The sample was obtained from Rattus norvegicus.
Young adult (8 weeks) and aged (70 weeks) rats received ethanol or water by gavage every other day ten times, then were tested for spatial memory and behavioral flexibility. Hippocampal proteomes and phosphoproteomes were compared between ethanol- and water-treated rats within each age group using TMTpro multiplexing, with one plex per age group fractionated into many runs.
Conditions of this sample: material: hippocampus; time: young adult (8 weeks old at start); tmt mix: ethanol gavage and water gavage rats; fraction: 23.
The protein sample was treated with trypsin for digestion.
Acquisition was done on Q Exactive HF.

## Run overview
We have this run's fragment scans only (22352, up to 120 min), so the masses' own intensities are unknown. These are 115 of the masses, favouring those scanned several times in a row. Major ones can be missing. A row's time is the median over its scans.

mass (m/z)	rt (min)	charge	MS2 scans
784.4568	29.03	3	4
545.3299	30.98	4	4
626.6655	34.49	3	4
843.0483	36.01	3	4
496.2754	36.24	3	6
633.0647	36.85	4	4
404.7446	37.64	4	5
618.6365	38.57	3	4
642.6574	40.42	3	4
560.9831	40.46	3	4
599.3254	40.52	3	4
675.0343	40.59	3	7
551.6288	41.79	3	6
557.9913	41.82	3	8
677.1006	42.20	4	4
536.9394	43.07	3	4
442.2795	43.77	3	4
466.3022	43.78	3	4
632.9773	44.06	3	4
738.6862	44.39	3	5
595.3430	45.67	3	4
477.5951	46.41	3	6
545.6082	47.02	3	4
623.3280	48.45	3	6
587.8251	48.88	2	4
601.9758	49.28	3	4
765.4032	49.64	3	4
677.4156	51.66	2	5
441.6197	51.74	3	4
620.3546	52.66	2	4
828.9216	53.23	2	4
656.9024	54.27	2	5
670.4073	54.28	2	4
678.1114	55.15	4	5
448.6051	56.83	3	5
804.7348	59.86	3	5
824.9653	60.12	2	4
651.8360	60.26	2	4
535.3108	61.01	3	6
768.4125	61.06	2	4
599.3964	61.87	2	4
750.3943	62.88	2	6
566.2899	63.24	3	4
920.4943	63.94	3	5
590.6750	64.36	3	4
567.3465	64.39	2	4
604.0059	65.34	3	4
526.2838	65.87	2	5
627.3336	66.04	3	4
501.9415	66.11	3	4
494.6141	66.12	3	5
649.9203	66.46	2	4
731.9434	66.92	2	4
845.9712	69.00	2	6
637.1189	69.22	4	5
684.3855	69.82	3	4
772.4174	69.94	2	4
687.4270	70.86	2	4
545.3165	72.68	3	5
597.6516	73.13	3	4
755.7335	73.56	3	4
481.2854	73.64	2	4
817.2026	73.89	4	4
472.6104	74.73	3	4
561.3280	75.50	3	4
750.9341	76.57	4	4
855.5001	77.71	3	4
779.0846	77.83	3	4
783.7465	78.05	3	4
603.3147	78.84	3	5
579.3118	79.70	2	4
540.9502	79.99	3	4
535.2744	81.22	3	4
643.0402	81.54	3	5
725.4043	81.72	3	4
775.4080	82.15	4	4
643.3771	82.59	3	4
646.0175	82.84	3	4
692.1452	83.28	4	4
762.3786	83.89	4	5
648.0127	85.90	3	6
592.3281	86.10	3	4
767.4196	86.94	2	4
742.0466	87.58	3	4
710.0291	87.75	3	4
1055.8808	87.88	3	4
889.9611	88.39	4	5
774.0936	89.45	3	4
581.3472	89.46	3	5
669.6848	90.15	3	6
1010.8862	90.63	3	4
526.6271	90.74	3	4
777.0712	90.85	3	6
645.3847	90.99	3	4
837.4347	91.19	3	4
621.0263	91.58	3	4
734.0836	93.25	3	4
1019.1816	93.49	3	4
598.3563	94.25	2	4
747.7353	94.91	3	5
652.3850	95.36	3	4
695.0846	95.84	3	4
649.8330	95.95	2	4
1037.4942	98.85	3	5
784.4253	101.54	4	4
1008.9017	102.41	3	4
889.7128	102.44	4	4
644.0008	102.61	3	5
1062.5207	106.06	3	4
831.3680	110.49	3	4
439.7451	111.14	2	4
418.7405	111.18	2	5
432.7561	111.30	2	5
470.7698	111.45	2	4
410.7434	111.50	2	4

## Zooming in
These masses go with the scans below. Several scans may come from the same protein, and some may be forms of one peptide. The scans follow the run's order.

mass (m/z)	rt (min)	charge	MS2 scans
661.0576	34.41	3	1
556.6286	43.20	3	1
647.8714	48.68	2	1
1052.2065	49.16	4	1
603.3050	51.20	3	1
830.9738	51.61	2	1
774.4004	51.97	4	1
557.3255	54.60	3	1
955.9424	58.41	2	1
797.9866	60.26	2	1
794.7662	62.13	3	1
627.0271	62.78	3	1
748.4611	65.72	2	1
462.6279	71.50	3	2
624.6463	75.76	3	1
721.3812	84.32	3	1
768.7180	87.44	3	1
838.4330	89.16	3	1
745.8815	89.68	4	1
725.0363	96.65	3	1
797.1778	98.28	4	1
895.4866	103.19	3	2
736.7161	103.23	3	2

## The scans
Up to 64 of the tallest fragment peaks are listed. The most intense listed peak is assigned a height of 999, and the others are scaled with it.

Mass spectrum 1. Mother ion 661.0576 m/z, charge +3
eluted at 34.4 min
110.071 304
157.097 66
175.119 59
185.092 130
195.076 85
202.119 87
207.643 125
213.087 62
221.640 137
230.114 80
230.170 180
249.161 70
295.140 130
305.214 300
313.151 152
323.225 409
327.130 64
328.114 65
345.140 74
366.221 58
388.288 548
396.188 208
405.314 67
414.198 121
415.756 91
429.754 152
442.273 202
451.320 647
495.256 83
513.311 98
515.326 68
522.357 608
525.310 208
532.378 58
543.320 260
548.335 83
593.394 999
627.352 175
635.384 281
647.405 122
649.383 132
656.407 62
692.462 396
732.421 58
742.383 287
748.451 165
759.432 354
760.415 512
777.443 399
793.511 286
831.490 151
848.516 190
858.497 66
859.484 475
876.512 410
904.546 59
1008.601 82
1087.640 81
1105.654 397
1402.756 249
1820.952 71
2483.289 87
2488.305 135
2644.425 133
Peaks accounted for: int PS-CO at 157.097, int PS at 185.092, a2+ at 202.119, b2-NH3+ at 213.087, b2+ at 230.114, int PSQ-H2O at 295.140, whole tag at 305.214, int PSQ at 313.151, b3-H2O+ at 327.130, b3-NH3+ at 328.114, b3+ at 345.140, int PSQT at 414.198, b5-H2O++ at 429.754, y1+ at 451.320, y2+ at 522.357, int K(tmtpro)V at 532.378, int DK(tmtpro) at 548.335, y3+ at 593.394, int DK(tmtpro)V at 647.405, int TDK(tmtpro) at 649.383, y4+ at 692.462, int TDK(tmtpro)V at 748.451, b4-H2O+ at 759.432, b4-NH3+ at 760.415, b4+ at 777.443, y5+ at 793.511, a5+ at 848.516, b5-H2O+ at 858.497, b5-NH3+ at 859.484, b5+ at 876.512, y6-NH3+ at 904.546, y7+ at 1008.601, y8-H2O+ at 1087.640, y8+ at 1105.654
Sequence: QTDK(tmtpro)VPSQTVAAK(tmtpro)
Confidence in the match: secure, 99%
Other contenders: nothing close
Protein: DNA topoisomerase 2 (Top2b, A0A8I5Y7L4)

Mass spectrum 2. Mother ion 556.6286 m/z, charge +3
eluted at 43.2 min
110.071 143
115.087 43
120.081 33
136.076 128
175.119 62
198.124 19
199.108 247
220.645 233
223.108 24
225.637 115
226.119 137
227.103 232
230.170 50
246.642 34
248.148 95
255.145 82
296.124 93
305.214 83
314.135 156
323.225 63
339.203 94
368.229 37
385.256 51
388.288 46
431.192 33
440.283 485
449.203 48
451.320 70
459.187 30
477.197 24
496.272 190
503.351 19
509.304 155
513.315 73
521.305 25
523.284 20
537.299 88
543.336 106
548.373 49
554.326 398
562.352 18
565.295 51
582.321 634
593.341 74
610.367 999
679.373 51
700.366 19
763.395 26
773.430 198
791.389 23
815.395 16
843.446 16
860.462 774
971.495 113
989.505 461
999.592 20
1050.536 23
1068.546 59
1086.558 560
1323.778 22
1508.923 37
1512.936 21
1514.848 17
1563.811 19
Peaks accounted for: Imm-Y at 136.076, y1+ at 175.119, int PQ-CO at 198.124, int PE-CO at 199.108, int PQ at 226.119, int PE at 227.103, y2-NH3+ at 255.145, int PES-H2O at 296.124, whole tag at 305.214, int PES at 314.135, int PQL at 339.203, y3-NH3+ at 368.229, y3+ at 385.256, int YPES at 477.197, y4+ at 513.315, a2+ at 554.326, b2-NH3+ at 565.295, b2+ at 582.321, y5-NH3+ at 593.341, y5+ at 610.367, b3+ at 679.373, y6+ at 773.430, b4-NH3+ at 791.389, y7+ at 860.462, y8-H2O+ at 971.495, y8+ at 989.505, y9-H2O+ at 1068.546, y9+ at 1086.558
Sequence: (tmtpro)-NYPESYPQLPR
Confidence in the match: secure, 99%
Other contenders: nothing close
Protein: Protein SCAI (Scai, A0A8I6GB80)

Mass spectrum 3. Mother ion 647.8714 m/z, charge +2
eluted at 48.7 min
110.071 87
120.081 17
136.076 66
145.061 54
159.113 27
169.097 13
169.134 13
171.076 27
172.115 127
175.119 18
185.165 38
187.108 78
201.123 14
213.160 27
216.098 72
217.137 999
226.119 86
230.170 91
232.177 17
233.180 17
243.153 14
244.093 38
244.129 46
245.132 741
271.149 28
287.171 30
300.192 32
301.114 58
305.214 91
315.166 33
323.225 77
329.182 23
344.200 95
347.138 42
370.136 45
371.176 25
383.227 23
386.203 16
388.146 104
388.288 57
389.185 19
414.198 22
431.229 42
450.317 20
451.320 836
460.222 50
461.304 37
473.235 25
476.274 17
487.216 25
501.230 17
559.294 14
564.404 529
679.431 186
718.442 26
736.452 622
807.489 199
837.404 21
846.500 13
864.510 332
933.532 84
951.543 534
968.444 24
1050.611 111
Peaks accounted for: int SG at 145.061, int VS-CO at 159.113, int VS-H2O at 169.097, int LV-CO at 185.165, int VS at 187.108, int LV at 213.160, int SGA at 216.098, a2+ at 217.137, int VSG-H2O at 226.119, int AGD at 244.093, int VSG at 244.129, b2+ at 245.132, int LVS at 300.192, int GAGD at 301.114, whole tag at 305.214, int VSGA at 315.166, b3+ at 344.200, b4+ at 431.229, y1+ at 451.320, y7++ at 476.274, b6+ at 559.294, y2+ at 564.404, y3+ at 679.431, y4-H2O+ at 718.442, y4+ at 736.452, y5+ at 807.489, y6-H2O+ at 846.500, y6+ at 864.510, y7-H2O+ at 933.532, y7+ at 951.543, y8+ at 1050.611
Sequence: MLVSGAGDIK(tmtpro)
Confidence in the match: secure, 99%
Other contenders: nothing close
Protein: T-complex protein 1 subunit zeta (Cct6a, F7ELS2)

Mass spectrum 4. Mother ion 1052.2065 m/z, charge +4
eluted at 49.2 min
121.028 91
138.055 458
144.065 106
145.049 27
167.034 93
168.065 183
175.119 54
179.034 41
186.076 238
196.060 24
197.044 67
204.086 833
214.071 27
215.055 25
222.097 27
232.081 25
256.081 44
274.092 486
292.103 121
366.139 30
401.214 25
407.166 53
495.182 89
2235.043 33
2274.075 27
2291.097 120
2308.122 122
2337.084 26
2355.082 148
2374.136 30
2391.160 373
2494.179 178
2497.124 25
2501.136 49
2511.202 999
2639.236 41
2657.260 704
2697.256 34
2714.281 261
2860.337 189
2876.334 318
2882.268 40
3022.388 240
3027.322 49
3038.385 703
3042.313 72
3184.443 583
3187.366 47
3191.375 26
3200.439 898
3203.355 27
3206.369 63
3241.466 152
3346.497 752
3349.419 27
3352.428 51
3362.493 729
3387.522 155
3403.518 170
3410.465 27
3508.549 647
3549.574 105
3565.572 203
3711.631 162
Peaks accounted for: none
Sequence: no confident match

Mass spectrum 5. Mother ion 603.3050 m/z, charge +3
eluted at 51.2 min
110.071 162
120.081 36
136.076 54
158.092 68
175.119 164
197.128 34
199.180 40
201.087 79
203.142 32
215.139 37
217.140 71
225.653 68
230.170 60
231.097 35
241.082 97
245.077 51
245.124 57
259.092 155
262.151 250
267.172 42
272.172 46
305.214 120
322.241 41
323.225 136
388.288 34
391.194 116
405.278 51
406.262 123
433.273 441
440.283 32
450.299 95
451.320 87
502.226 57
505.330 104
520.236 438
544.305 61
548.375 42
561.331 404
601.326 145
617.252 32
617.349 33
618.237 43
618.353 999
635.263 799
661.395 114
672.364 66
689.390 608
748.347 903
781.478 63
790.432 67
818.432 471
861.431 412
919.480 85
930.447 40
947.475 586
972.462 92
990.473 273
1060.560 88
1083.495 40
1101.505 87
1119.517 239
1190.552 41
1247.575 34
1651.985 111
Peaks accounted for: y1-NH3+ at 158.092, y1+ at 175.119, int AE at 201.087, int EE-CO at 231.097, int EE-H2O at 241.082, int DE at 245.077, y2-NH3+ at 245.124, int EE at 259.092, y2+ at 262.151, whole tag at 305.214, y3+ at 391.194, a1+ at 405.278, b1+ at 433.273, y4-H2O+ at 502.226, y4+ at 520.236, b2-NH3+ at 544.305, b2+ at 561.331, b3-NH3+ at 601.326, y5-H2O+ at 617.252, y5-NH3+ at 618.237, b3+ at 618.353, y5+ at 635.263, a4+ at 661.395, b4-NH3+ at 672.364, b4+ at 689.390, y6+ at 748.347, a5+ at 790.432, b5+ at 818.432, y7+ at 861.431, a6+ at 919.480, b6-NH3+ at 930.447, b6+ at 947.475, y8-H2O+ at 972.462, y8+ at 990.473, b7+ at 1060.560, y9-H2O+ at 1101.505, y9+ at 1119.517, y10+ at 1190.552, y11+ at 1247.575
Sequence: (tmtpro)-QQGAEELLDEESR
Confidence in the match: secure, 99%
Other contenders: nothing close
Protein: Coiled-coil domain-containing protein 93 (Ccdc93, Q5BJT7)

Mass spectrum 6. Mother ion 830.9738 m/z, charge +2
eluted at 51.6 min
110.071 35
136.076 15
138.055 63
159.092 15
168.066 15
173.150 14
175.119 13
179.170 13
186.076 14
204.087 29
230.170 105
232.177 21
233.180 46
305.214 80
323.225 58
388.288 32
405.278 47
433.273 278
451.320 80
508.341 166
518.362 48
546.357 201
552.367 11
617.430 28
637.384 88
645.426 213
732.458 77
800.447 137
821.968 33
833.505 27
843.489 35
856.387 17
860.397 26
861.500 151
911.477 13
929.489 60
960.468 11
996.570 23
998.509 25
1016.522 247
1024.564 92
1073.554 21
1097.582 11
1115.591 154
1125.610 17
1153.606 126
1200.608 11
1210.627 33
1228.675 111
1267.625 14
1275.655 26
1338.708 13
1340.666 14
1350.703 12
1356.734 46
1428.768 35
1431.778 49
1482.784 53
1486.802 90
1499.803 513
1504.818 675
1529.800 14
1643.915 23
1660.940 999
Peaks accounted for: Imm-Y at 136.076, whole tag at 305.214, a1+ at 405.278, b1+ at 433.273, y1+ at 451.320, y2+ at 508.341, a2+ at 518.362, b2+ at 546.357, a3+ at 617.430, y3+ at 637.384, b3+ at 645.426, b4+ at 732.458, y4+ at 800.447, precursor-H2O++ at 821.968, a5+ at 833.505, b5-H2O+ at 843.489, b5+ at 861.500, y5-H2O+ at 911.477, y5+ at 929.489, a6+ at 996.570, y6-H2O+ at 998.509, y6+ at 1016.522, b6+ at 1024.564, y7-H2O+ at 1097.582, y7+ at 1115.591, a7+ at 1125.610, b7+ at 1153.606, b8+ at 1210.627, y8+ at 1228.675, precursor+ at 1660.940
Sequence: (tmtpro)-QIVSEYEGK(tmtpro)
Confidence in the match: secure, 99%
Other contenders: nothing close
Protein: Coiled-coil domain-containing protein 93 (Ccdc93, Q5BJT7)

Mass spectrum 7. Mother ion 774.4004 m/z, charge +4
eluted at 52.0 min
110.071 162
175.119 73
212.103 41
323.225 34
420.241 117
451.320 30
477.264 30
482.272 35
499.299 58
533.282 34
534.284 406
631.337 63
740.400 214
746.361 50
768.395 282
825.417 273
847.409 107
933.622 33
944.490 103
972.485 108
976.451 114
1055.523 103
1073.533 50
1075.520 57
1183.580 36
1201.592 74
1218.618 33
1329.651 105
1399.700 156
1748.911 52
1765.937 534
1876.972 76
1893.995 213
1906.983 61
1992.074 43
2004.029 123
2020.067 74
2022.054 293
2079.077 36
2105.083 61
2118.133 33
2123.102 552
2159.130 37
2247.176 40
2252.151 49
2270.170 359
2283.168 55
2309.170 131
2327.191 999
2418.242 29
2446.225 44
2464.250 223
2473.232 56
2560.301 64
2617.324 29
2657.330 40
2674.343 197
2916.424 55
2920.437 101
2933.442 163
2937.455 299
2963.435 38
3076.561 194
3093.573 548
Peaks accounted for: Imm-H at 110.071, y1+ at 175.119, int PN at 212.103, b1+ at 420.241, b2+ at 477.264, y4-NH3+ at 482.272, y4+ at 499.299, b3+ at 534.284, b4+ at 631.337, a5+ at 740.400, y6+ at 746.361, b5+ at 768.395, b6+ at 825.417, y7+ at 847.409, a7+ at 944.490, b7+ at 972.485, y8+ at 976.451, b8-H2O+ at 1055.523, b8+ at 1073.533, y9+ at 1075.520, b9-H2O+ at 1183.580, b9+ at 1201.592, b10+ at 1329.651, y12+ at 1399.700, y15-NH3+ at 1748.911, y15+ at 1765.937, y16-NH3+ at 1876.972, y16+ at 1893.995, b15+ at 1906.983, a16+ at 1992.074, y17-H2O+ at 2004.029, b16+ at 2020.067, y17+ at 2022.054, y18-H2O+ at 2105.083, y18+ at 2123.102, y19-H2O+ at 2252.151, y19+ at 2270.170, y20-H2O+ at 2309.170, y20+ at 2327.191, b20-H2O+ at 2418.242, y21-H2O+ at 2446.225, y21+ at 2464.250, y24-H2O+ at 2657.330
Sequence: (tmtpro)-DGGPHGFTQQPLRPNLVETSC(cam)PNIR
Confidence in the match: secure, 99%
Other contenders: nothing close
Protein: dipeptidyl-peptidase IV (Dpp8, A6J5D8)

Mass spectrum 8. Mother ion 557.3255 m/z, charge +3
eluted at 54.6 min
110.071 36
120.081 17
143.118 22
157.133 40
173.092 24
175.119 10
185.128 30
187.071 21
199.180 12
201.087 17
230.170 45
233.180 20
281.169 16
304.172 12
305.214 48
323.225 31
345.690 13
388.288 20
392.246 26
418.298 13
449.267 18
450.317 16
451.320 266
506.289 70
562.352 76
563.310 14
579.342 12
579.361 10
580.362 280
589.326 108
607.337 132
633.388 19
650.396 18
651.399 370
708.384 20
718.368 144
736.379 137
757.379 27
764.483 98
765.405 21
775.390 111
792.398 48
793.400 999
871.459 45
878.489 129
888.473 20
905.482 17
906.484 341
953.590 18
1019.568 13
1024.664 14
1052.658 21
Peaks accounted for: int LA-CO at 157.133, int AE-CO at 173.092, int LA at 185.128, int EG at 187.071, int AE at 201.087, whole tag at 305.214, b1+ at 392.246, b2+ at 449.267, y1+ at 451.320, b3+ at 506.289, y2-H2O+ at 562.352, a4+ at 579.342, y2+ at 580.362, b4-H2O+ at 589.326, b4+ at 607.337, y3-H2O+ at 633.388, y3+ at 651.399, a5+ at 708.384, b5-H2O+ at 718.368, b5+ at 736.379, y4+ at 764.483, a6+ at 765.405, b6-H2O+ at 775.390, b6+ at 793.400, a7+ at 878.489, b7-H2O+ at 888.473, b7+ at 906.484, b8+ at 1019.568
Sequence: (tmtpro)-SGGTEGLLAEK(tmtpro)
Confidence in the match: secure, 99%
Other contenders: nothing close
Protein: Signal recognition particle subunit SRP68 (Srp68, A0A8I6G2B2)

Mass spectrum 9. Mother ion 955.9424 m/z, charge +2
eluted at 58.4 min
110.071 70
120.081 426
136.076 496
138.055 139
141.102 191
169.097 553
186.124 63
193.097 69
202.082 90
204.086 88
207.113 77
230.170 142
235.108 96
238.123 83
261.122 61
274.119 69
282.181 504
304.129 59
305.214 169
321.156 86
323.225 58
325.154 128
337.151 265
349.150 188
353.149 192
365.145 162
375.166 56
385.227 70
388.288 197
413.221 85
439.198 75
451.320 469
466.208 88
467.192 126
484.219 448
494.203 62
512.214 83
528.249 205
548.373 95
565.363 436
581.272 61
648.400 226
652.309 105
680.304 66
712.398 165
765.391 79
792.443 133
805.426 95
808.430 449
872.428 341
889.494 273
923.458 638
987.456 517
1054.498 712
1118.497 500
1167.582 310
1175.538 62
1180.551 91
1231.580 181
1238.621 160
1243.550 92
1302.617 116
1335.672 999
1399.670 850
Peaks accounted for: Imm-F at 120.081, Imm-Y at 136.076, int SGG at 202.082, a2+ at 207.113, b2+ at 235.108, b3-H2O+ at 274.119, int PAL at 282.181, whole tag at 305.214, a4+ at 321.156, b4+ at 349.150, int SGGY at 365.145, int GGYP at 375.166, int PALM at 413.221, y1+ at 451.320, a5+ at 484.219, b5-H2O+ at 494.203, b5+ at 512.214, int PALMD at 528.249, y2+ at 565.363, y3-CH4SO+ at 648.400, a7+ at 652.309, b7+ at 680.304, y3+ at 712.398, y4-CH4SO+ at 808.430, y4+ at 872.428, y5-CH4SO+ at 923.458, y5+ at 987.456, y6-CH4SO+ at 1054.498, y6+ at 1118.497, y7-CH4SO+ at 1167.582, y7+ at 1231.580, y8-CH4SO+ at 1238.621, y8+ at 1302.617, y9-CH4SO+ at 1335.672, y9+ at 1399.670
Sequence: FSGGYPALMDC(cam)M(ox)NK(tmtpro)
Confidence in the match: secure, 99%
Other contenders: nothing close
Protein: Nipsnap homolog 1 (Nipsnap1, A0A8I6ALY8)

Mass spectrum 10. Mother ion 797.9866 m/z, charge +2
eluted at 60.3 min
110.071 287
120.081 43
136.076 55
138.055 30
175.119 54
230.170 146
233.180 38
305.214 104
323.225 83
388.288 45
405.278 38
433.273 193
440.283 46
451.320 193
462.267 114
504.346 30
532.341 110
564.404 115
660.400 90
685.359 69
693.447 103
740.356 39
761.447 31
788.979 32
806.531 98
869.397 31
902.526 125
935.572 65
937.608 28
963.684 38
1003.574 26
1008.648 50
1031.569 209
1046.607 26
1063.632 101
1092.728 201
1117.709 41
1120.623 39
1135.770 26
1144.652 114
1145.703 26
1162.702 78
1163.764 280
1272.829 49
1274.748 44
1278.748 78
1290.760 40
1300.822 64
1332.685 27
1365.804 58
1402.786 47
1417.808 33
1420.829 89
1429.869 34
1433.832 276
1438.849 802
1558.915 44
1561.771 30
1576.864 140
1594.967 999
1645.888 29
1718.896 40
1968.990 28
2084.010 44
Peaks accounted for: whole tag at 305.214, a1+ at 405.278, b1+ at 433.273, y1+ at 451.320, a2+ at 504.346, b2+ at 532.341, y2+ at 564.404, b3+ at 660.400, y3+ at 693.447, precursor-H2O++ at 788.979, y4+ at 806.531, b5+ at 902.526, y5+ at 935.572, a6+ at 1003.574, b6+ at 1031.569, y6-NH3+ at 1046.607, y6+ at 1063.632, b7+ at 1144.652, y7+ at 1162.702, precursor+ at 1594.967
Sequence: (tmtpro)-QVQELELK(tmtpro)
Confidence in the match: secure, 99%
Other contenders: nothing close
Protein: Carboxyl-terminal PDZ ligand of neuronal nitric oxide synthase protein (Nos1ap, O54960)

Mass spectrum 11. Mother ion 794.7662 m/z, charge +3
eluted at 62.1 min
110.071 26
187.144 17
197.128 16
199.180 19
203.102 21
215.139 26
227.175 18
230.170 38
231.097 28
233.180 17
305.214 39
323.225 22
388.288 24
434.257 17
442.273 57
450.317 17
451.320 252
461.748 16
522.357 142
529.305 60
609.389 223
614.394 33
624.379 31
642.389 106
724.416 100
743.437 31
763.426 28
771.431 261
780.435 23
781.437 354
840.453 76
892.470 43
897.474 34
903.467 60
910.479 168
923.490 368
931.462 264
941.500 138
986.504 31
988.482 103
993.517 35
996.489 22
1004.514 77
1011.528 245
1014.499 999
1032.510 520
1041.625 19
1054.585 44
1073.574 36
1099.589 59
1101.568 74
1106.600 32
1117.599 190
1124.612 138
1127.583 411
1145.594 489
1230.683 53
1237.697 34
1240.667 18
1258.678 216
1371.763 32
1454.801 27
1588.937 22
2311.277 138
Peaks accounted for: Imm-H at 110.071, int TL-CO at 187.144, int TL-H2O at 197.128, int LI-CO at 199.180, int TE-CO at 203.102, int TL at 215.139, int LI at 227.175, int TE at 231.097, whole tag at 305.214, b1+ at 442.273, y1+ at 451.320, y2+ at 522.357, b2+ at 529.305, y3+ at 609.389, a3+ at 614.394, b3-H2O+ at 624.379, b3+ at 642.389, y4+ at 724.416, a4+ at 743.437, y5-H2O+ at 763.426, b4+ at 771.431, y5+ at 781.437, y6-H2O+ at 892.470, a5+ at 903.467, y6+ at 910.479, b5+ at 931.462, y7-H2O+ at 993.517, a6+ at 1004.514, y7+ at 1011.528, b6-H2O+ at 1014.499, b6+ at 1032.510, y8-H2O+ at 1106.600, a7+ at 1117.599, y8+ at 1124.612, b7-H2O+ at 1127.583, b7+ at 1145.594, a8+ at 1230.683, y9+ at 1237.697, b8-H2O+ at 1240.667, b8+ at 1258.678, b9+ at 1371.763, b10-H2O+ at 1454.801
Sequence: (tmtpro)-HSLEC(cam)TLILTEGDSAK(tmtpro)
Confidence in the match: secure, 99%
Other contenders: nothing close
Protein: DNA topoisomerase 2 (Top2b, A0A8I5Y7L4)

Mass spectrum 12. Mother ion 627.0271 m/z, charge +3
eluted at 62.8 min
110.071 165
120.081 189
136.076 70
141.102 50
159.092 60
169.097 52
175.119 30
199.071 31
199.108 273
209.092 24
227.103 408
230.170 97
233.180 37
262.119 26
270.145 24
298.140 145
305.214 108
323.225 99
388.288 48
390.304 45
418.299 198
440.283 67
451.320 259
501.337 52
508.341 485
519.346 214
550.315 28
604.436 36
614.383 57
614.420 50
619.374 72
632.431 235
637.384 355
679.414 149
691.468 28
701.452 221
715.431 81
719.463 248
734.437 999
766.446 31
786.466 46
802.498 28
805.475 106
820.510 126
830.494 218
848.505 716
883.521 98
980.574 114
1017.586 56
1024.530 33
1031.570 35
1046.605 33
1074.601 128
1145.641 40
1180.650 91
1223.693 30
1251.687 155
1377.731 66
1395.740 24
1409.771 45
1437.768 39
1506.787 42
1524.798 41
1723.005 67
Peaks accounted for: int AP-CO at 141.102, int AP at 169.097, int EP-CO at 199.108, int EP-H2O at 209.092, int EP at 227.103, int PEA at 298.140, whole tag at 305.214, a1+ at 390.304, b1+ at 418.299, y1+ at 451.320, b2-H2O+ at 501.337, y2+ at 508.341, b2+ at 519.346, a3+ at 604.436, b3-H2O+ at 614.420, y3-H2O+ at 619.374, b3+ at 632.431, y3+ at 637.384, a4+ at 691.468, b4-H2O+ at 701.452, b4+ at 719.463, y4+ at 734.437, y5+ at 805.475, a5+ at 820.510, b5-H2O+ at 830.494, b5+ at 848.505, y7+ at 1031.570, a7+ at 1046.605, b7+ at 1074.601, b8+ at 1145.641
Sequence: (tmtpro)-LTLSEPEAPEGK(tmtpro)
Confidence in the match: secure, 99%
Other contenders: nothing close
Protein: Intercellular adhesion molecule 5 (Icam5, D4A435)

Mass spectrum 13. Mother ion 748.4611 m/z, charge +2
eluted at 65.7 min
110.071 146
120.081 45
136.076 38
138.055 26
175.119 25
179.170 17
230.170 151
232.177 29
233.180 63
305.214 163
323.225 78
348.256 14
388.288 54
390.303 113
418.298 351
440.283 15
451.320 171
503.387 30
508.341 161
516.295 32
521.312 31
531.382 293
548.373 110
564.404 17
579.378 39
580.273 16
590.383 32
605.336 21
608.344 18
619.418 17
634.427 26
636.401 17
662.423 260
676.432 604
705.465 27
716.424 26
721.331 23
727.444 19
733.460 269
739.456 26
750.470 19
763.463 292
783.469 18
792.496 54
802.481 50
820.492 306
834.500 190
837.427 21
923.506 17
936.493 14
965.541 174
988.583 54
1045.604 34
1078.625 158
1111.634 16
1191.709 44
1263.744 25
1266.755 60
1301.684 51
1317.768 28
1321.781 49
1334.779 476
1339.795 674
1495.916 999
Peaks accounted for: whole tag at 305.214, a1+ at 390.303, b1+ at 418.298, y1+ at 451.320, a2+ at 503.387, y2+ at 508.341, b2+ at 531.382, y3+ at 579.378, a3+ at 634.427, b3+ at 662.423, y4+ at 676.432, a4+ at 705.465, b4+ at 733.460, precursor-H2O++ at 739.456, y5+ at 763.463, a5+ at 792.496, b5-H2O+ at 802.481, b5+ at 820.492, y6+ at 834.500, y7+ at 965.541, b7+ at 988.583, b8+ at 1045.604, y8+ at 1078.625, precursor+ at 1495.916
Sequence: (tmtpro)-LLMASPAGK(tmtpro)
Confidence in the match: secure, 99%
Other contenders: nothing close
Protein: Importin 4 (Predicted), isoform CRA_b (Ipo4, A6KH24)

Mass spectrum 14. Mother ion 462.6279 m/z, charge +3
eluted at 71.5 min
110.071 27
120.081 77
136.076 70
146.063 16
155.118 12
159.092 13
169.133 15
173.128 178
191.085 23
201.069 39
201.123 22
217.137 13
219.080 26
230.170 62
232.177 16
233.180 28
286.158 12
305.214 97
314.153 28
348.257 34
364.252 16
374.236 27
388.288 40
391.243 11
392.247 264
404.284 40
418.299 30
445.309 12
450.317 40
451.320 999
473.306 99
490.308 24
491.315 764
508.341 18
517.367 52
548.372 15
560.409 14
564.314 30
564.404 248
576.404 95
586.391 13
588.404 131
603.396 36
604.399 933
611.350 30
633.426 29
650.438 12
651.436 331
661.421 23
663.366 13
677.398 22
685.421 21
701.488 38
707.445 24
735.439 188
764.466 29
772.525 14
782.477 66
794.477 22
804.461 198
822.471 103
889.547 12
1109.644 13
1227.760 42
Peaks accounted for: int SL-CO at 173.128, int MS-CO at 191.085, int MS-H2O at 201.069, int SL at 201.123, int MS at 219.080, whole tag at 305.214, a1+ at 364.252, b1+ at 392.247, y1+ at 451.320, b2-H2O+ at 473.306, b2+ at 491.315, y2+ at 564.404, a3+ at 576.404, b3-H2O+ at 586.391, b3+ at 604.399, y3-H2O+ at 633.426, y3+ at 651.436, a4+ at 707.445, b4+ at 735.439, y4-H2O+ at 764.466, y4+ at 782.477, a5+ at 794.477, b5-H2O+ at 804.461, b5+ at 822.471
Sequence: (tmtpro)-SVLMSLK(tmtpro)
Confidence in the match: secure, 99%
Other contenders: nothing close
Protein: Clathrin light chain B (Cltb, P08082)

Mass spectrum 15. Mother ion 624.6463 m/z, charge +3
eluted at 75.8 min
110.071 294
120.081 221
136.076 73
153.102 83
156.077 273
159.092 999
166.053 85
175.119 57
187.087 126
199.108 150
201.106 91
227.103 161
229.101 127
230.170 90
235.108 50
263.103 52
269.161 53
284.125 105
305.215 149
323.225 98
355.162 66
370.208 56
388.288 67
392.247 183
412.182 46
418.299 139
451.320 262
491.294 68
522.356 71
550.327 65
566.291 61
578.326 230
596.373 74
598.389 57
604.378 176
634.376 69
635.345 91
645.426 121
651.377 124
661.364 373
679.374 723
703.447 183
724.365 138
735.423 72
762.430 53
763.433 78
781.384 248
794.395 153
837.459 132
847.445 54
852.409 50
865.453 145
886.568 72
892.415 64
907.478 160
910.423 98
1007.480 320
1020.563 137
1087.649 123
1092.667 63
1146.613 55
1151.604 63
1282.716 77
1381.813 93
Peaks accounted for: Imm-H at 110.071, y1+ at 156.077, Imm-W at 159.092, int PE-CO at 199.108, int PE at 227.103, y2+ at 269.161, int PEG at 284.125, whole tag at 305.215, int PEQ at 355.162, y3+ at 370.208, b1+ at 392.247, int GPEQ at 412.182, a2+ at 550.327, b2+ at 578.326, a3+ at 651.377, b3-H2O+ at 661.364, b3+ at 679.374, y6+ at 724.365, y7+ at 781.384, a4+ at 837.459, b4-H2O+ at 847.445, b4+ at 865.453, y8-H2O+ at 892.415, y8+ at 910.423, y9+ at 1007.480
Sequence: (tmtpro)-SWTWPEGPEQTLH
Confidence in the match: secure, 99%
Other contenders: nothing close
Protein: Intercellular adhesion molecule 5 (Icam5, D4A435)

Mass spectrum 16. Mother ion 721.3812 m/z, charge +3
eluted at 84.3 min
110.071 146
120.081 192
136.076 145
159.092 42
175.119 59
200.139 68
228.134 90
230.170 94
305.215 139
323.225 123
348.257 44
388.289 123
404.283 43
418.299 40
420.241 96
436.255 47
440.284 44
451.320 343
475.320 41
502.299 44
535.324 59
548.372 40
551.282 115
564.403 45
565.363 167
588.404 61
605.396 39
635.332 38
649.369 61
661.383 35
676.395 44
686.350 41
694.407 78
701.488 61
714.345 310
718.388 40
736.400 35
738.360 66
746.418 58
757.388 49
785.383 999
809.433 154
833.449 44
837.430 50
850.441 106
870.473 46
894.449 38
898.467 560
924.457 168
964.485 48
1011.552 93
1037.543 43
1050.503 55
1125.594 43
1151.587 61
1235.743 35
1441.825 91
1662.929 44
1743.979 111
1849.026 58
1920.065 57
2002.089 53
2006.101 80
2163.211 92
Peaks accounted for: Imm-Y at 136.076, int IN-CO at 200.139, int IN at 228.134, whole tag at 305.215, b1+ at 420.241, y1+ at 451.320, b2+ at 551.282, y2+ at 565.363, y3-H2O+ at 676.395, a3+ at 686.350, y3+ at 694.407, b3+ at 714.345, a4+ at 757.388, b4+ at 785.383, y4+ at 809.433, a5+ at 870.473, b5+ at 898.467, y5+ at 924.457, b6+ at 1011.552, y6+ at 1037.543, b7+ at 1125.594, y7+ at 1151.587
Sequence: (tmtpro)-DMYAIINLDDENK(tmtpro)
Confidence in the match: secure, 99%
Other contenders: nothing close
Protein: WD repeat-containing protein 19 (Wdr19, F1LV01)

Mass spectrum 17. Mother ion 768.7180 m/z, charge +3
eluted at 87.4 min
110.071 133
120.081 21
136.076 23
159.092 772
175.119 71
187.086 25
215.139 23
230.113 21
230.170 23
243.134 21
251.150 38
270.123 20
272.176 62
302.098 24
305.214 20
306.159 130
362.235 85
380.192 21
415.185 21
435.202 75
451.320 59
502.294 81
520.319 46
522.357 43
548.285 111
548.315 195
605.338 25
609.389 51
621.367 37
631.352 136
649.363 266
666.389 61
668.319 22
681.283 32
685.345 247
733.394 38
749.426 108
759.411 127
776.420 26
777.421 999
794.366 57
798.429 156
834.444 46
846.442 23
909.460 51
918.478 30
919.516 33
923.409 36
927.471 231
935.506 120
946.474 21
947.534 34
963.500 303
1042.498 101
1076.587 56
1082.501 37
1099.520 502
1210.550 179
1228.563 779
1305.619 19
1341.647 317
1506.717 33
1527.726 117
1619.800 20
Peaks accounted for: Imm-H at 110.071, Imm-W at 159.092, y1+ at 175.119, int IE-CO at 215.139, int TQ at 230.113, int IE at 243.134, int LH at 251.150, int EGD at 302.098, whole tag at 305.214, y2+ at 306.159, b1+ at 362.235, int ELH at 380.192, int IEGD at 415.185, y3+ at 435.202, a2+ at 520.319, y4+ at 548.285, b2+ at 548.315, a3+ at 621.367, b3-H2O+ at 631.352, b3+ at 649.363, y5-NH3+ at 668.319, y5+ at 685.345, a4+ at 749.426, b4-H2O+ at 759.411, b4+ at 777.421, y6+ at 798.429, y7-H2O+ at 909.460, y7+ at 927.471, a5+ at 935.506, b5-NH3+ at 946.474, b5+ at 963.500, y8+ at 1042.498, b6+ at 1076.587, y9-NH3+ at 1082.501, y9+ at 1099.520, y10-H2O+ at 1210.550, y10+ at 1228.563, y11+ at 1341.647, b10+ at 1506.717, y12+ at 1527.726, b11+ at 1619.800
Sequence: (tmtpro)-GWTQWIEGDELHLEMR
Confidence in the match: secure, 99%
Other contenders: nothing close
Protein: Retinol-binding protein 1 (Rbp1, P02696)

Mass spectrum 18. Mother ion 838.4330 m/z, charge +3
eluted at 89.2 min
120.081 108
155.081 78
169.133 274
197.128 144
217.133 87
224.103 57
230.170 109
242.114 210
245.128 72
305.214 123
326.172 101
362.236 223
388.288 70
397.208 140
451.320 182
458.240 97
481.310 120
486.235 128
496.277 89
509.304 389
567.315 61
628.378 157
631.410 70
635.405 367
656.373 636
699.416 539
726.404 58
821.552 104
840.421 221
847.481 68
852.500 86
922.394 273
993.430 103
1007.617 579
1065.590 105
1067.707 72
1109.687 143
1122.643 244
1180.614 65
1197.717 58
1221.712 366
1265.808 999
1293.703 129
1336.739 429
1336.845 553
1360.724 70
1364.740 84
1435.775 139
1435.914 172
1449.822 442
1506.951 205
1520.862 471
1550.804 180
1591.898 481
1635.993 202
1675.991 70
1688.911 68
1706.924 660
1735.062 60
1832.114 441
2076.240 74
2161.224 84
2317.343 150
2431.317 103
Peaks accounted for: Imm-F at 120.081, whole tag at 305.214, b1+ at 362.236, y1+ at 451.320, a2+ at 481.310, b2+ at 509.304, a3+ at 628.378, b3+ at 656.373, y4+ at 821.552, b5+ at 922.394, b6+ at 993.430, y6+ at 1007.617, y7+ at 1122.643, y8+ at 1221.712, y9+ at 1336.739, y10+ at 1449.822, y11+ at 1520.862, y12+ at 1591.898, y13-H2O+ at 1688.911, y13+ at 1706.924
Sequence: (tmtpro)-GFFC(triox)DAALDVDGETLRK(tmtpro)
Confidence in the match: probable, 90%
Other contenders: nothing close
Protein: Intercellular adhesion molecule 5 (Icam5, D4A435)

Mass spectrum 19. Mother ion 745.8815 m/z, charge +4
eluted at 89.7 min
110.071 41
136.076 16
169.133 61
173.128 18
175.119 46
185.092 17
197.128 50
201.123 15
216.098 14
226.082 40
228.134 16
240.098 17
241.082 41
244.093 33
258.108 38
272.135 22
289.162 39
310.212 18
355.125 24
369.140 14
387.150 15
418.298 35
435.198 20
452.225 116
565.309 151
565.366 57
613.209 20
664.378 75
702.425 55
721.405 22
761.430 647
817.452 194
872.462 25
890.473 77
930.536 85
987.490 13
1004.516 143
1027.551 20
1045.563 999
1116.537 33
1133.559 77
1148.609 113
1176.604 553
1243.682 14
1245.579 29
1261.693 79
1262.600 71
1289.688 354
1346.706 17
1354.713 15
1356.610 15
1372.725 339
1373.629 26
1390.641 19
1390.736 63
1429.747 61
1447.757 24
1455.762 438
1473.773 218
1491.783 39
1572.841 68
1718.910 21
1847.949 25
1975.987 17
Peaks accounted for: Imm-H at 110.071, Imm-Y at 136.076, int PV-CO at 169.133, int TV-CO at 173.128, y1+ at 175.119, int PV at 197.128, int TV at 201.123, int EN-CO at 216.098, int EN-H2O at 226.082, int VQ at 228.134, int QE-H2O at 240.098, int EN at 244.093, int QE at 258.108, y2-NH3+ at 272.135, y2+ at 289.162, int PVI at 310.212, int QEE-H2O at 369.140, int QEE at 387.150, b1+ at 418.298, y3-NH3+ at 435.198, y3+ at 452.225, y4+ at 565.309, b2+ at 565.366, y5+ at 664.378, b3+ at 702.425, y6+ at 761.430, b4+ at 817.452, y7-H2O+ at 872.462, y7+ at 890.473, b5+ at 930.536, y8-NH3+ at 987.490, y8+ at 1004.516, b6-H2O+ at 1027.551, b6+ at 1045.563, y9-NH3+ at 1116.537, y9+ at 1133.559, a7+ at 1148.609, b7+ at 1176.604, y10-NH3+ at 1245.579, a8+ at 1261.693, y10+ at 1262.600, b8+ at 1289.688, b9-H2O+ at 1372.725, y11-NH3+ at 1373.629, b9+ at 1390.736, b10-H2O+ at 1473.773, b10+ at 1491.783, b11-H2O+ at 1572.841, b12+ at 1718.910, b13+ at 1847.949
Sequence: (tmtpro)-IFHDLDMLTTVQEENEPVIYNR
Confidence in the match: secure, 99%
Other contenders: nothing close
Protein: Serine beta-lactamase-like protein LACTB, mitochondrial (Lactb, D3ZFJ6)

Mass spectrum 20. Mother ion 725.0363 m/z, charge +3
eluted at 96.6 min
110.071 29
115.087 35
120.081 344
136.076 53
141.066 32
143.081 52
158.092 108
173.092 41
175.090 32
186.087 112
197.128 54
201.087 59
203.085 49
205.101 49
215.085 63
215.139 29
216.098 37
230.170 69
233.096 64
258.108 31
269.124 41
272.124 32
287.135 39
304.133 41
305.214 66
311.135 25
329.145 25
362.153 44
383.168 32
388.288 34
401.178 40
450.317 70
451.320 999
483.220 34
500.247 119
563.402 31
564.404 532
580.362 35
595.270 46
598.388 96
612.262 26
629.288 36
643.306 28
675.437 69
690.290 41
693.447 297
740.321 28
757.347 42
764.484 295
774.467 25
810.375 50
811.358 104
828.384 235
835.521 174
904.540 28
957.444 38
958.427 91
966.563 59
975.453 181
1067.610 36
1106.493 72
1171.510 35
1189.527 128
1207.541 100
Peaks accounted for: int AA-CO at 115.087, Imm-F at 120.081, int AA at 143.081, a2+ at 158.092, int AT at 173.092, int MA-CO at 175.090, b2+ at 186.087, int AE at 201.087, int MA at 203.085, int MT-CO at 205.101, int MT-H2O at 215.085, int TN at 216.098, int MT at 233.096, int EQ at 258.108, b3-H2O+ at 269.124, int AAE at 272.124, b3+ at 287.135, int TMA at 304.133, whole tag at 305.214, int EQA-H2O at 311.135, int EQA at 329.145, b4-H2O+ at 383.168, b4+ at 401.178, y1+ at 451.320, b5-NH3+ at 483.220, b5+ at 500.247, y2+ at 564.404, b6-NH3+ at 612.262, b6+ at 629.288, y3-H2O+ at 675.437, y3+ at 693.447, b7-NH3+ at 740.321, b7+ at 757.347, y4+ at 764.484, b8-H2O+ at 810.375, b8-NH3+ at 811.358, b8+ at 828.384, y5+ at 835.521, b9-H2O+ at 957.444, b9-NH3+ at 958.427, y6+ at 966.563, b9+ at 975.453, y7+ at 1067.610, b10+ at 1106.493, b11-H2O+ at 1189.527, b11+ at 1207.541
Sequence: NATNVEQAFMTMAAEIK(tmtpro)
Confidence in the match: secure, 99%
Other contenders: nothing close
Protein: Ras-related protein Rab-1B (Rab1b, P10536)

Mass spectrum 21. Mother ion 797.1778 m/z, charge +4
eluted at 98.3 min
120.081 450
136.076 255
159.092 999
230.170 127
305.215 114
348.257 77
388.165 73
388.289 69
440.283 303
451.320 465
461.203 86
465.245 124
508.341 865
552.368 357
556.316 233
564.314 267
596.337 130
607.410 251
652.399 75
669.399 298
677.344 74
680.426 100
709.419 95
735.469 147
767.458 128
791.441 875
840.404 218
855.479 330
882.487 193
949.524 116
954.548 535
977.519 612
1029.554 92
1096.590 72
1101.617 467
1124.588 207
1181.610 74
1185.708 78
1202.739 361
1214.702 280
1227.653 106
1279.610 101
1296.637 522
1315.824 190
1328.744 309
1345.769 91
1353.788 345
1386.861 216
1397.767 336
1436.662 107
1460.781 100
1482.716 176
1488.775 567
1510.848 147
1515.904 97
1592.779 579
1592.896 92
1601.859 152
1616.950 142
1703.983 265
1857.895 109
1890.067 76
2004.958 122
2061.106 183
Peaks accounted for: Imm-F at 120.081, Imm-W at 159.092, whole tag at 305.215, int INC(cam) at 388.165, y1+ at 451.320, int PTFD at 461.203, y2+ at 552.368, b2+ at 556.316, b3+ at 669.399, y3+ at 680.426, y4+ at 767.458, b4+ at 855.479, y5+ at 882.487, b5+ at 954.548, y6+ at 1029.554, b6+ at 1101.617, b7+ at 1214.702, y8+ at 1227.653, b8+ at 1328.744, a9+ at 1460.781, b9+ at 1488.775, b10+ at 1601.859
Sequence: (tmtpro)-NHIWVFINC(cam)LIENPTFDSQTK(tmtpro) with an M+1 precursor
Confidence in the match: secure, 98%
Other contenders: nothing close
Protein: DNA topoisomerase 2 (Top2b, A0A8I5Y7L4)

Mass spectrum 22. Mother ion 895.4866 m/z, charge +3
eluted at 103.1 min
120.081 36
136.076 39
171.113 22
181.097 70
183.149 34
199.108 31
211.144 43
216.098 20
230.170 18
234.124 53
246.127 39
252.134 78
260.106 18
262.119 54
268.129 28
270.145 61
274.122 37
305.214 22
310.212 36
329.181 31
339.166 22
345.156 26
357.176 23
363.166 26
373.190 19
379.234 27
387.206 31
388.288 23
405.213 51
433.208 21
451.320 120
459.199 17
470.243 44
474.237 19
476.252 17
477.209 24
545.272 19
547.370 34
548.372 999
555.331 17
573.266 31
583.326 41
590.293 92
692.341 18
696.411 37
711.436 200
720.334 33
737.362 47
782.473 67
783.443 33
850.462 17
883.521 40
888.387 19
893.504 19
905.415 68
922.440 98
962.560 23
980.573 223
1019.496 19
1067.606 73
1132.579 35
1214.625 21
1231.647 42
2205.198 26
Peaks accounted for: Imm-F at 120.081, Imm-Y at 136.076, int PT-CO at 171.113, int PT-H2O at 181.097, int PL-CO at 183.149, int PT at 199.108, int PL at 211.144, int TN at 216.098, a2+ at 234.124, int C(cam)L-CO at 246.127, int PTA-H2O at 252.134, int VC(cam) at 260.106, b2+ at 262.119, int PTA at 270.145, int C(cam)L at 274.122, whole tag at 305.214, int PLV at 310.212, int TNL at 329.181, b3-H2O+ at 345.156, int SPTA at 357.176, b3+ at 363.166, int LVC(cam) at 373.190, int C(cam)LL at 387.206, int PTAY at 433.208, y1+ at 451.320, b4-H2O+ at 459.199, int PLVC(cam) at 470.243, int C(cam)LLS at 474.237, int FTNL at 476.252, b4+ at 477.209, y2+ at 548.372, b5-NH3+ at 573.266, int PLVC(cam)L at 583.326, b5+ at 590.293, int PLVC(cam)LL at 696.411, y3+ at 711.436, b6-NH3+ at 720.334, b6+ at 737.362, y4+ at 782.473, y5+ at 883.521, b8-NH3+ at 905.415, b8+ at 922.440, y6-H2O+ at 962.560, y6+ at 980.573, b9+ at 1019.496, y7+ at 1067.606, b10+ at 1132.579, b11-NH3+ at 1214.625, b11+ at 1231.647
Sequence: NFTNLFGQPLVC(cam)LLSPTAYPK(tmtpro)
Confidence in the match: secure, 99%
Other contenders: nothing close
Protein: Protein SCAI (Scai, A0A8I6GB80)

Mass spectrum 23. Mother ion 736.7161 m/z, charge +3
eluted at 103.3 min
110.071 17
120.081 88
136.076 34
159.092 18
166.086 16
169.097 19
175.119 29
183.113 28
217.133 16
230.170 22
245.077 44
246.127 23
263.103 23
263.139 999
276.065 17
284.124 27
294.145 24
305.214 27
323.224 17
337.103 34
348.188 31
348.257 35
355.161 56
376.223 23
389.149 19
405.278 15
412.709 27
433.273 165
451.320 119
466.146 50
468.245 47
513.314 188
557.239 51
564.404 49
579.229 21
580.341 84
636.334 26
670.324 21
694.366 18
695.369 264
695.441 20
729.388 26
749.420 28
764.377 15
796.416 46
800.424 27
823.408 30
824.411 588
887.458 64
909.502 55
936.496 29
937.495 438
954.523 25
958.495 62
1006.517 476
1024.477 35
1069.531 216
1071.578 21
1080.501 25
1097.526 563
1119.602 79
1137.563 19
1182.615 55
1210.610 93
Peaks accounted for: y1+ at 175.119, b3+ at 284.124, b4+ at 355.161, b5+ at 468.245, y4+ at 513.314, b7+ at 636.334, y6+ at 729.388, b8+ at 749.420, y7+ at 800.424, y8+ at 887.458, y9+ at 958.495, b10+ at 1024.477, y10+ at 1071.578, b11+ at 1137.563
Sequence: DPAALPALC(cam)DLLASATDPQIR
Confidence in the match: probable, 90%
Other contenders: nothing close
Protein: Importin 4 (Predicted), isoform CRA_b (Ipo4, A6KH24)

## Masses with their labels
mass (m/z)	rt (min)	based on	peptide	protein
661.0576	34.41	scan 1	QTDK(tmtpro)VPSQTVAAK(tmtpro)	Top2b
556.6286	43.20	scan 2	(tmtpro)-NYPESYPQLPR	Scai
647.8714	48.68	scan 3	MLVSGAGDIK(tmtpro)	Cct6a
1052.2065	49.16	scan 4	unlabelled	-
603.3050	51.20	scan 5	(tmtpro)-QQGAEELLDEESR	Ccdc93
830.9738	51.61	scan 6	(tmtpro)-QIVSEYEGK(tmtpro)	Ccdc93
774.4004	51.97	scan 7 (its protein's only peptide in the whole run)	(tmtpro)-DGGPHGFTQQPLRPNLVETSC(cam)PNIR	Dpp8 (rests on one peptide)
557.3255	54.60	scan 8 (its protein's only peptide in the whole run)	(tmtpro)-SGGTEGLLAEK(tmtpro)	Srp68 (rests on one peptide)
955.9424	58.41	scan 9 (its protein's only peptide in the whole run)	FSGGYPALMDC(cam)M(ox)NK(tmtpro)	Nipsnap1 (rests on one peptide)
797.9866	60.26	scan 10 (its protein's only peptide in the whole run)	(tmtpro)-QVQELELK(tmtpro)	Nos1ap (rests on one peptide)
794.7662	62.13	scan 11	(tmtpro)-HSLEC(cam)TLILTEGDSAK(tmtpro)	Top2b
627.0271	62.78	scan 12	(tmtpro)-LTLSEPEAPEGK(tmtpro)	Icam5
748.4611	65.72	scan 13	(tmtpro)-LLMASPAGK(tmtpro)	Ipo4
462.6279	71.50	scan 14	(tmtpro)-SVLMSLK(tmtpro)	Cltb
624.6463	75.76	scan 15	(tmtpro)-SWTWPEGPEQTLH	Icam5
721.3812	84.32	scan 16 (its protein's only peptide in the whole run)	(tmtpro)-DMYAIINLDDENK(tmtpro)	Wdr19 (rests on one peptide)
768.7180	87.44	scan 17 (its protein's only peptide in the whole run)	(tmtpro)-GWTQWIEGDELHLEMR	Rbp1 (rests on one peptide)
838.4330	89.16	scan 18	(tmtpro)-GFFC(triox)DAALDVDGETLRK(tmtpro)	Icam5
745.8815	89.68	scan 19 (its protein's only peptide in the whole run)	(tmtpro)-IFHDLDMLTTVQEENEPVIYNR	Lactb (rests on one peptide)
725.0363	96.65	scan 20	NATNVEQAFMTMAAEIK(tmtpro)	Rab1b
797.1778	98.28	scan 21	(tmtpro)-NHIWVFINC(cam)LIENPTFDSQTK(tmtpro) with an M+1 precursor	Top2b
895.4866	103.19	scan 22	NFTNLFGQPLVC(cam)LLSPTAYPK(tmtpro)	Scai
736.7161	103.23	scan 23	DPAALPALC(cam)DLLASATDPQIR	Ipo4

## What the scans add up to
- Scans 1, 11 and 21: 3 peptides of DNA topoisomerase 2 (Top2b, A0A8I5Y7L4). These scans cover residues 367-387, 460-475 and 1470-1482 of its 1614 residues.
- Scans 2 and 22: 2 peptides of Protein SCAI (Scai, A0A8I6GB80). These scans cover residues 444-464 and 563-573 of its 607 residues.
- Scans 5 and 6: 2 peptides of Coiled-coil domain-containing protein 93 (Ccdc93, Q5BJT7). These scans cover residues 185-197 and 288-296 of its 629 residues.
- Scans 12, 15 and 18: 3 peptides of Intercellular adhesion molecule 5 (Icam5, D4A435). These scans cover residues 327-338, 380-396 and 418-430 of its 917 residues.
- Scans 13 and 23: 2 peptides of Importin 4 (Predicted), isoform CRA_b (Ipo4, A6KH24). These scans cover residues 34-54 and 968-976 of its 1081 residues.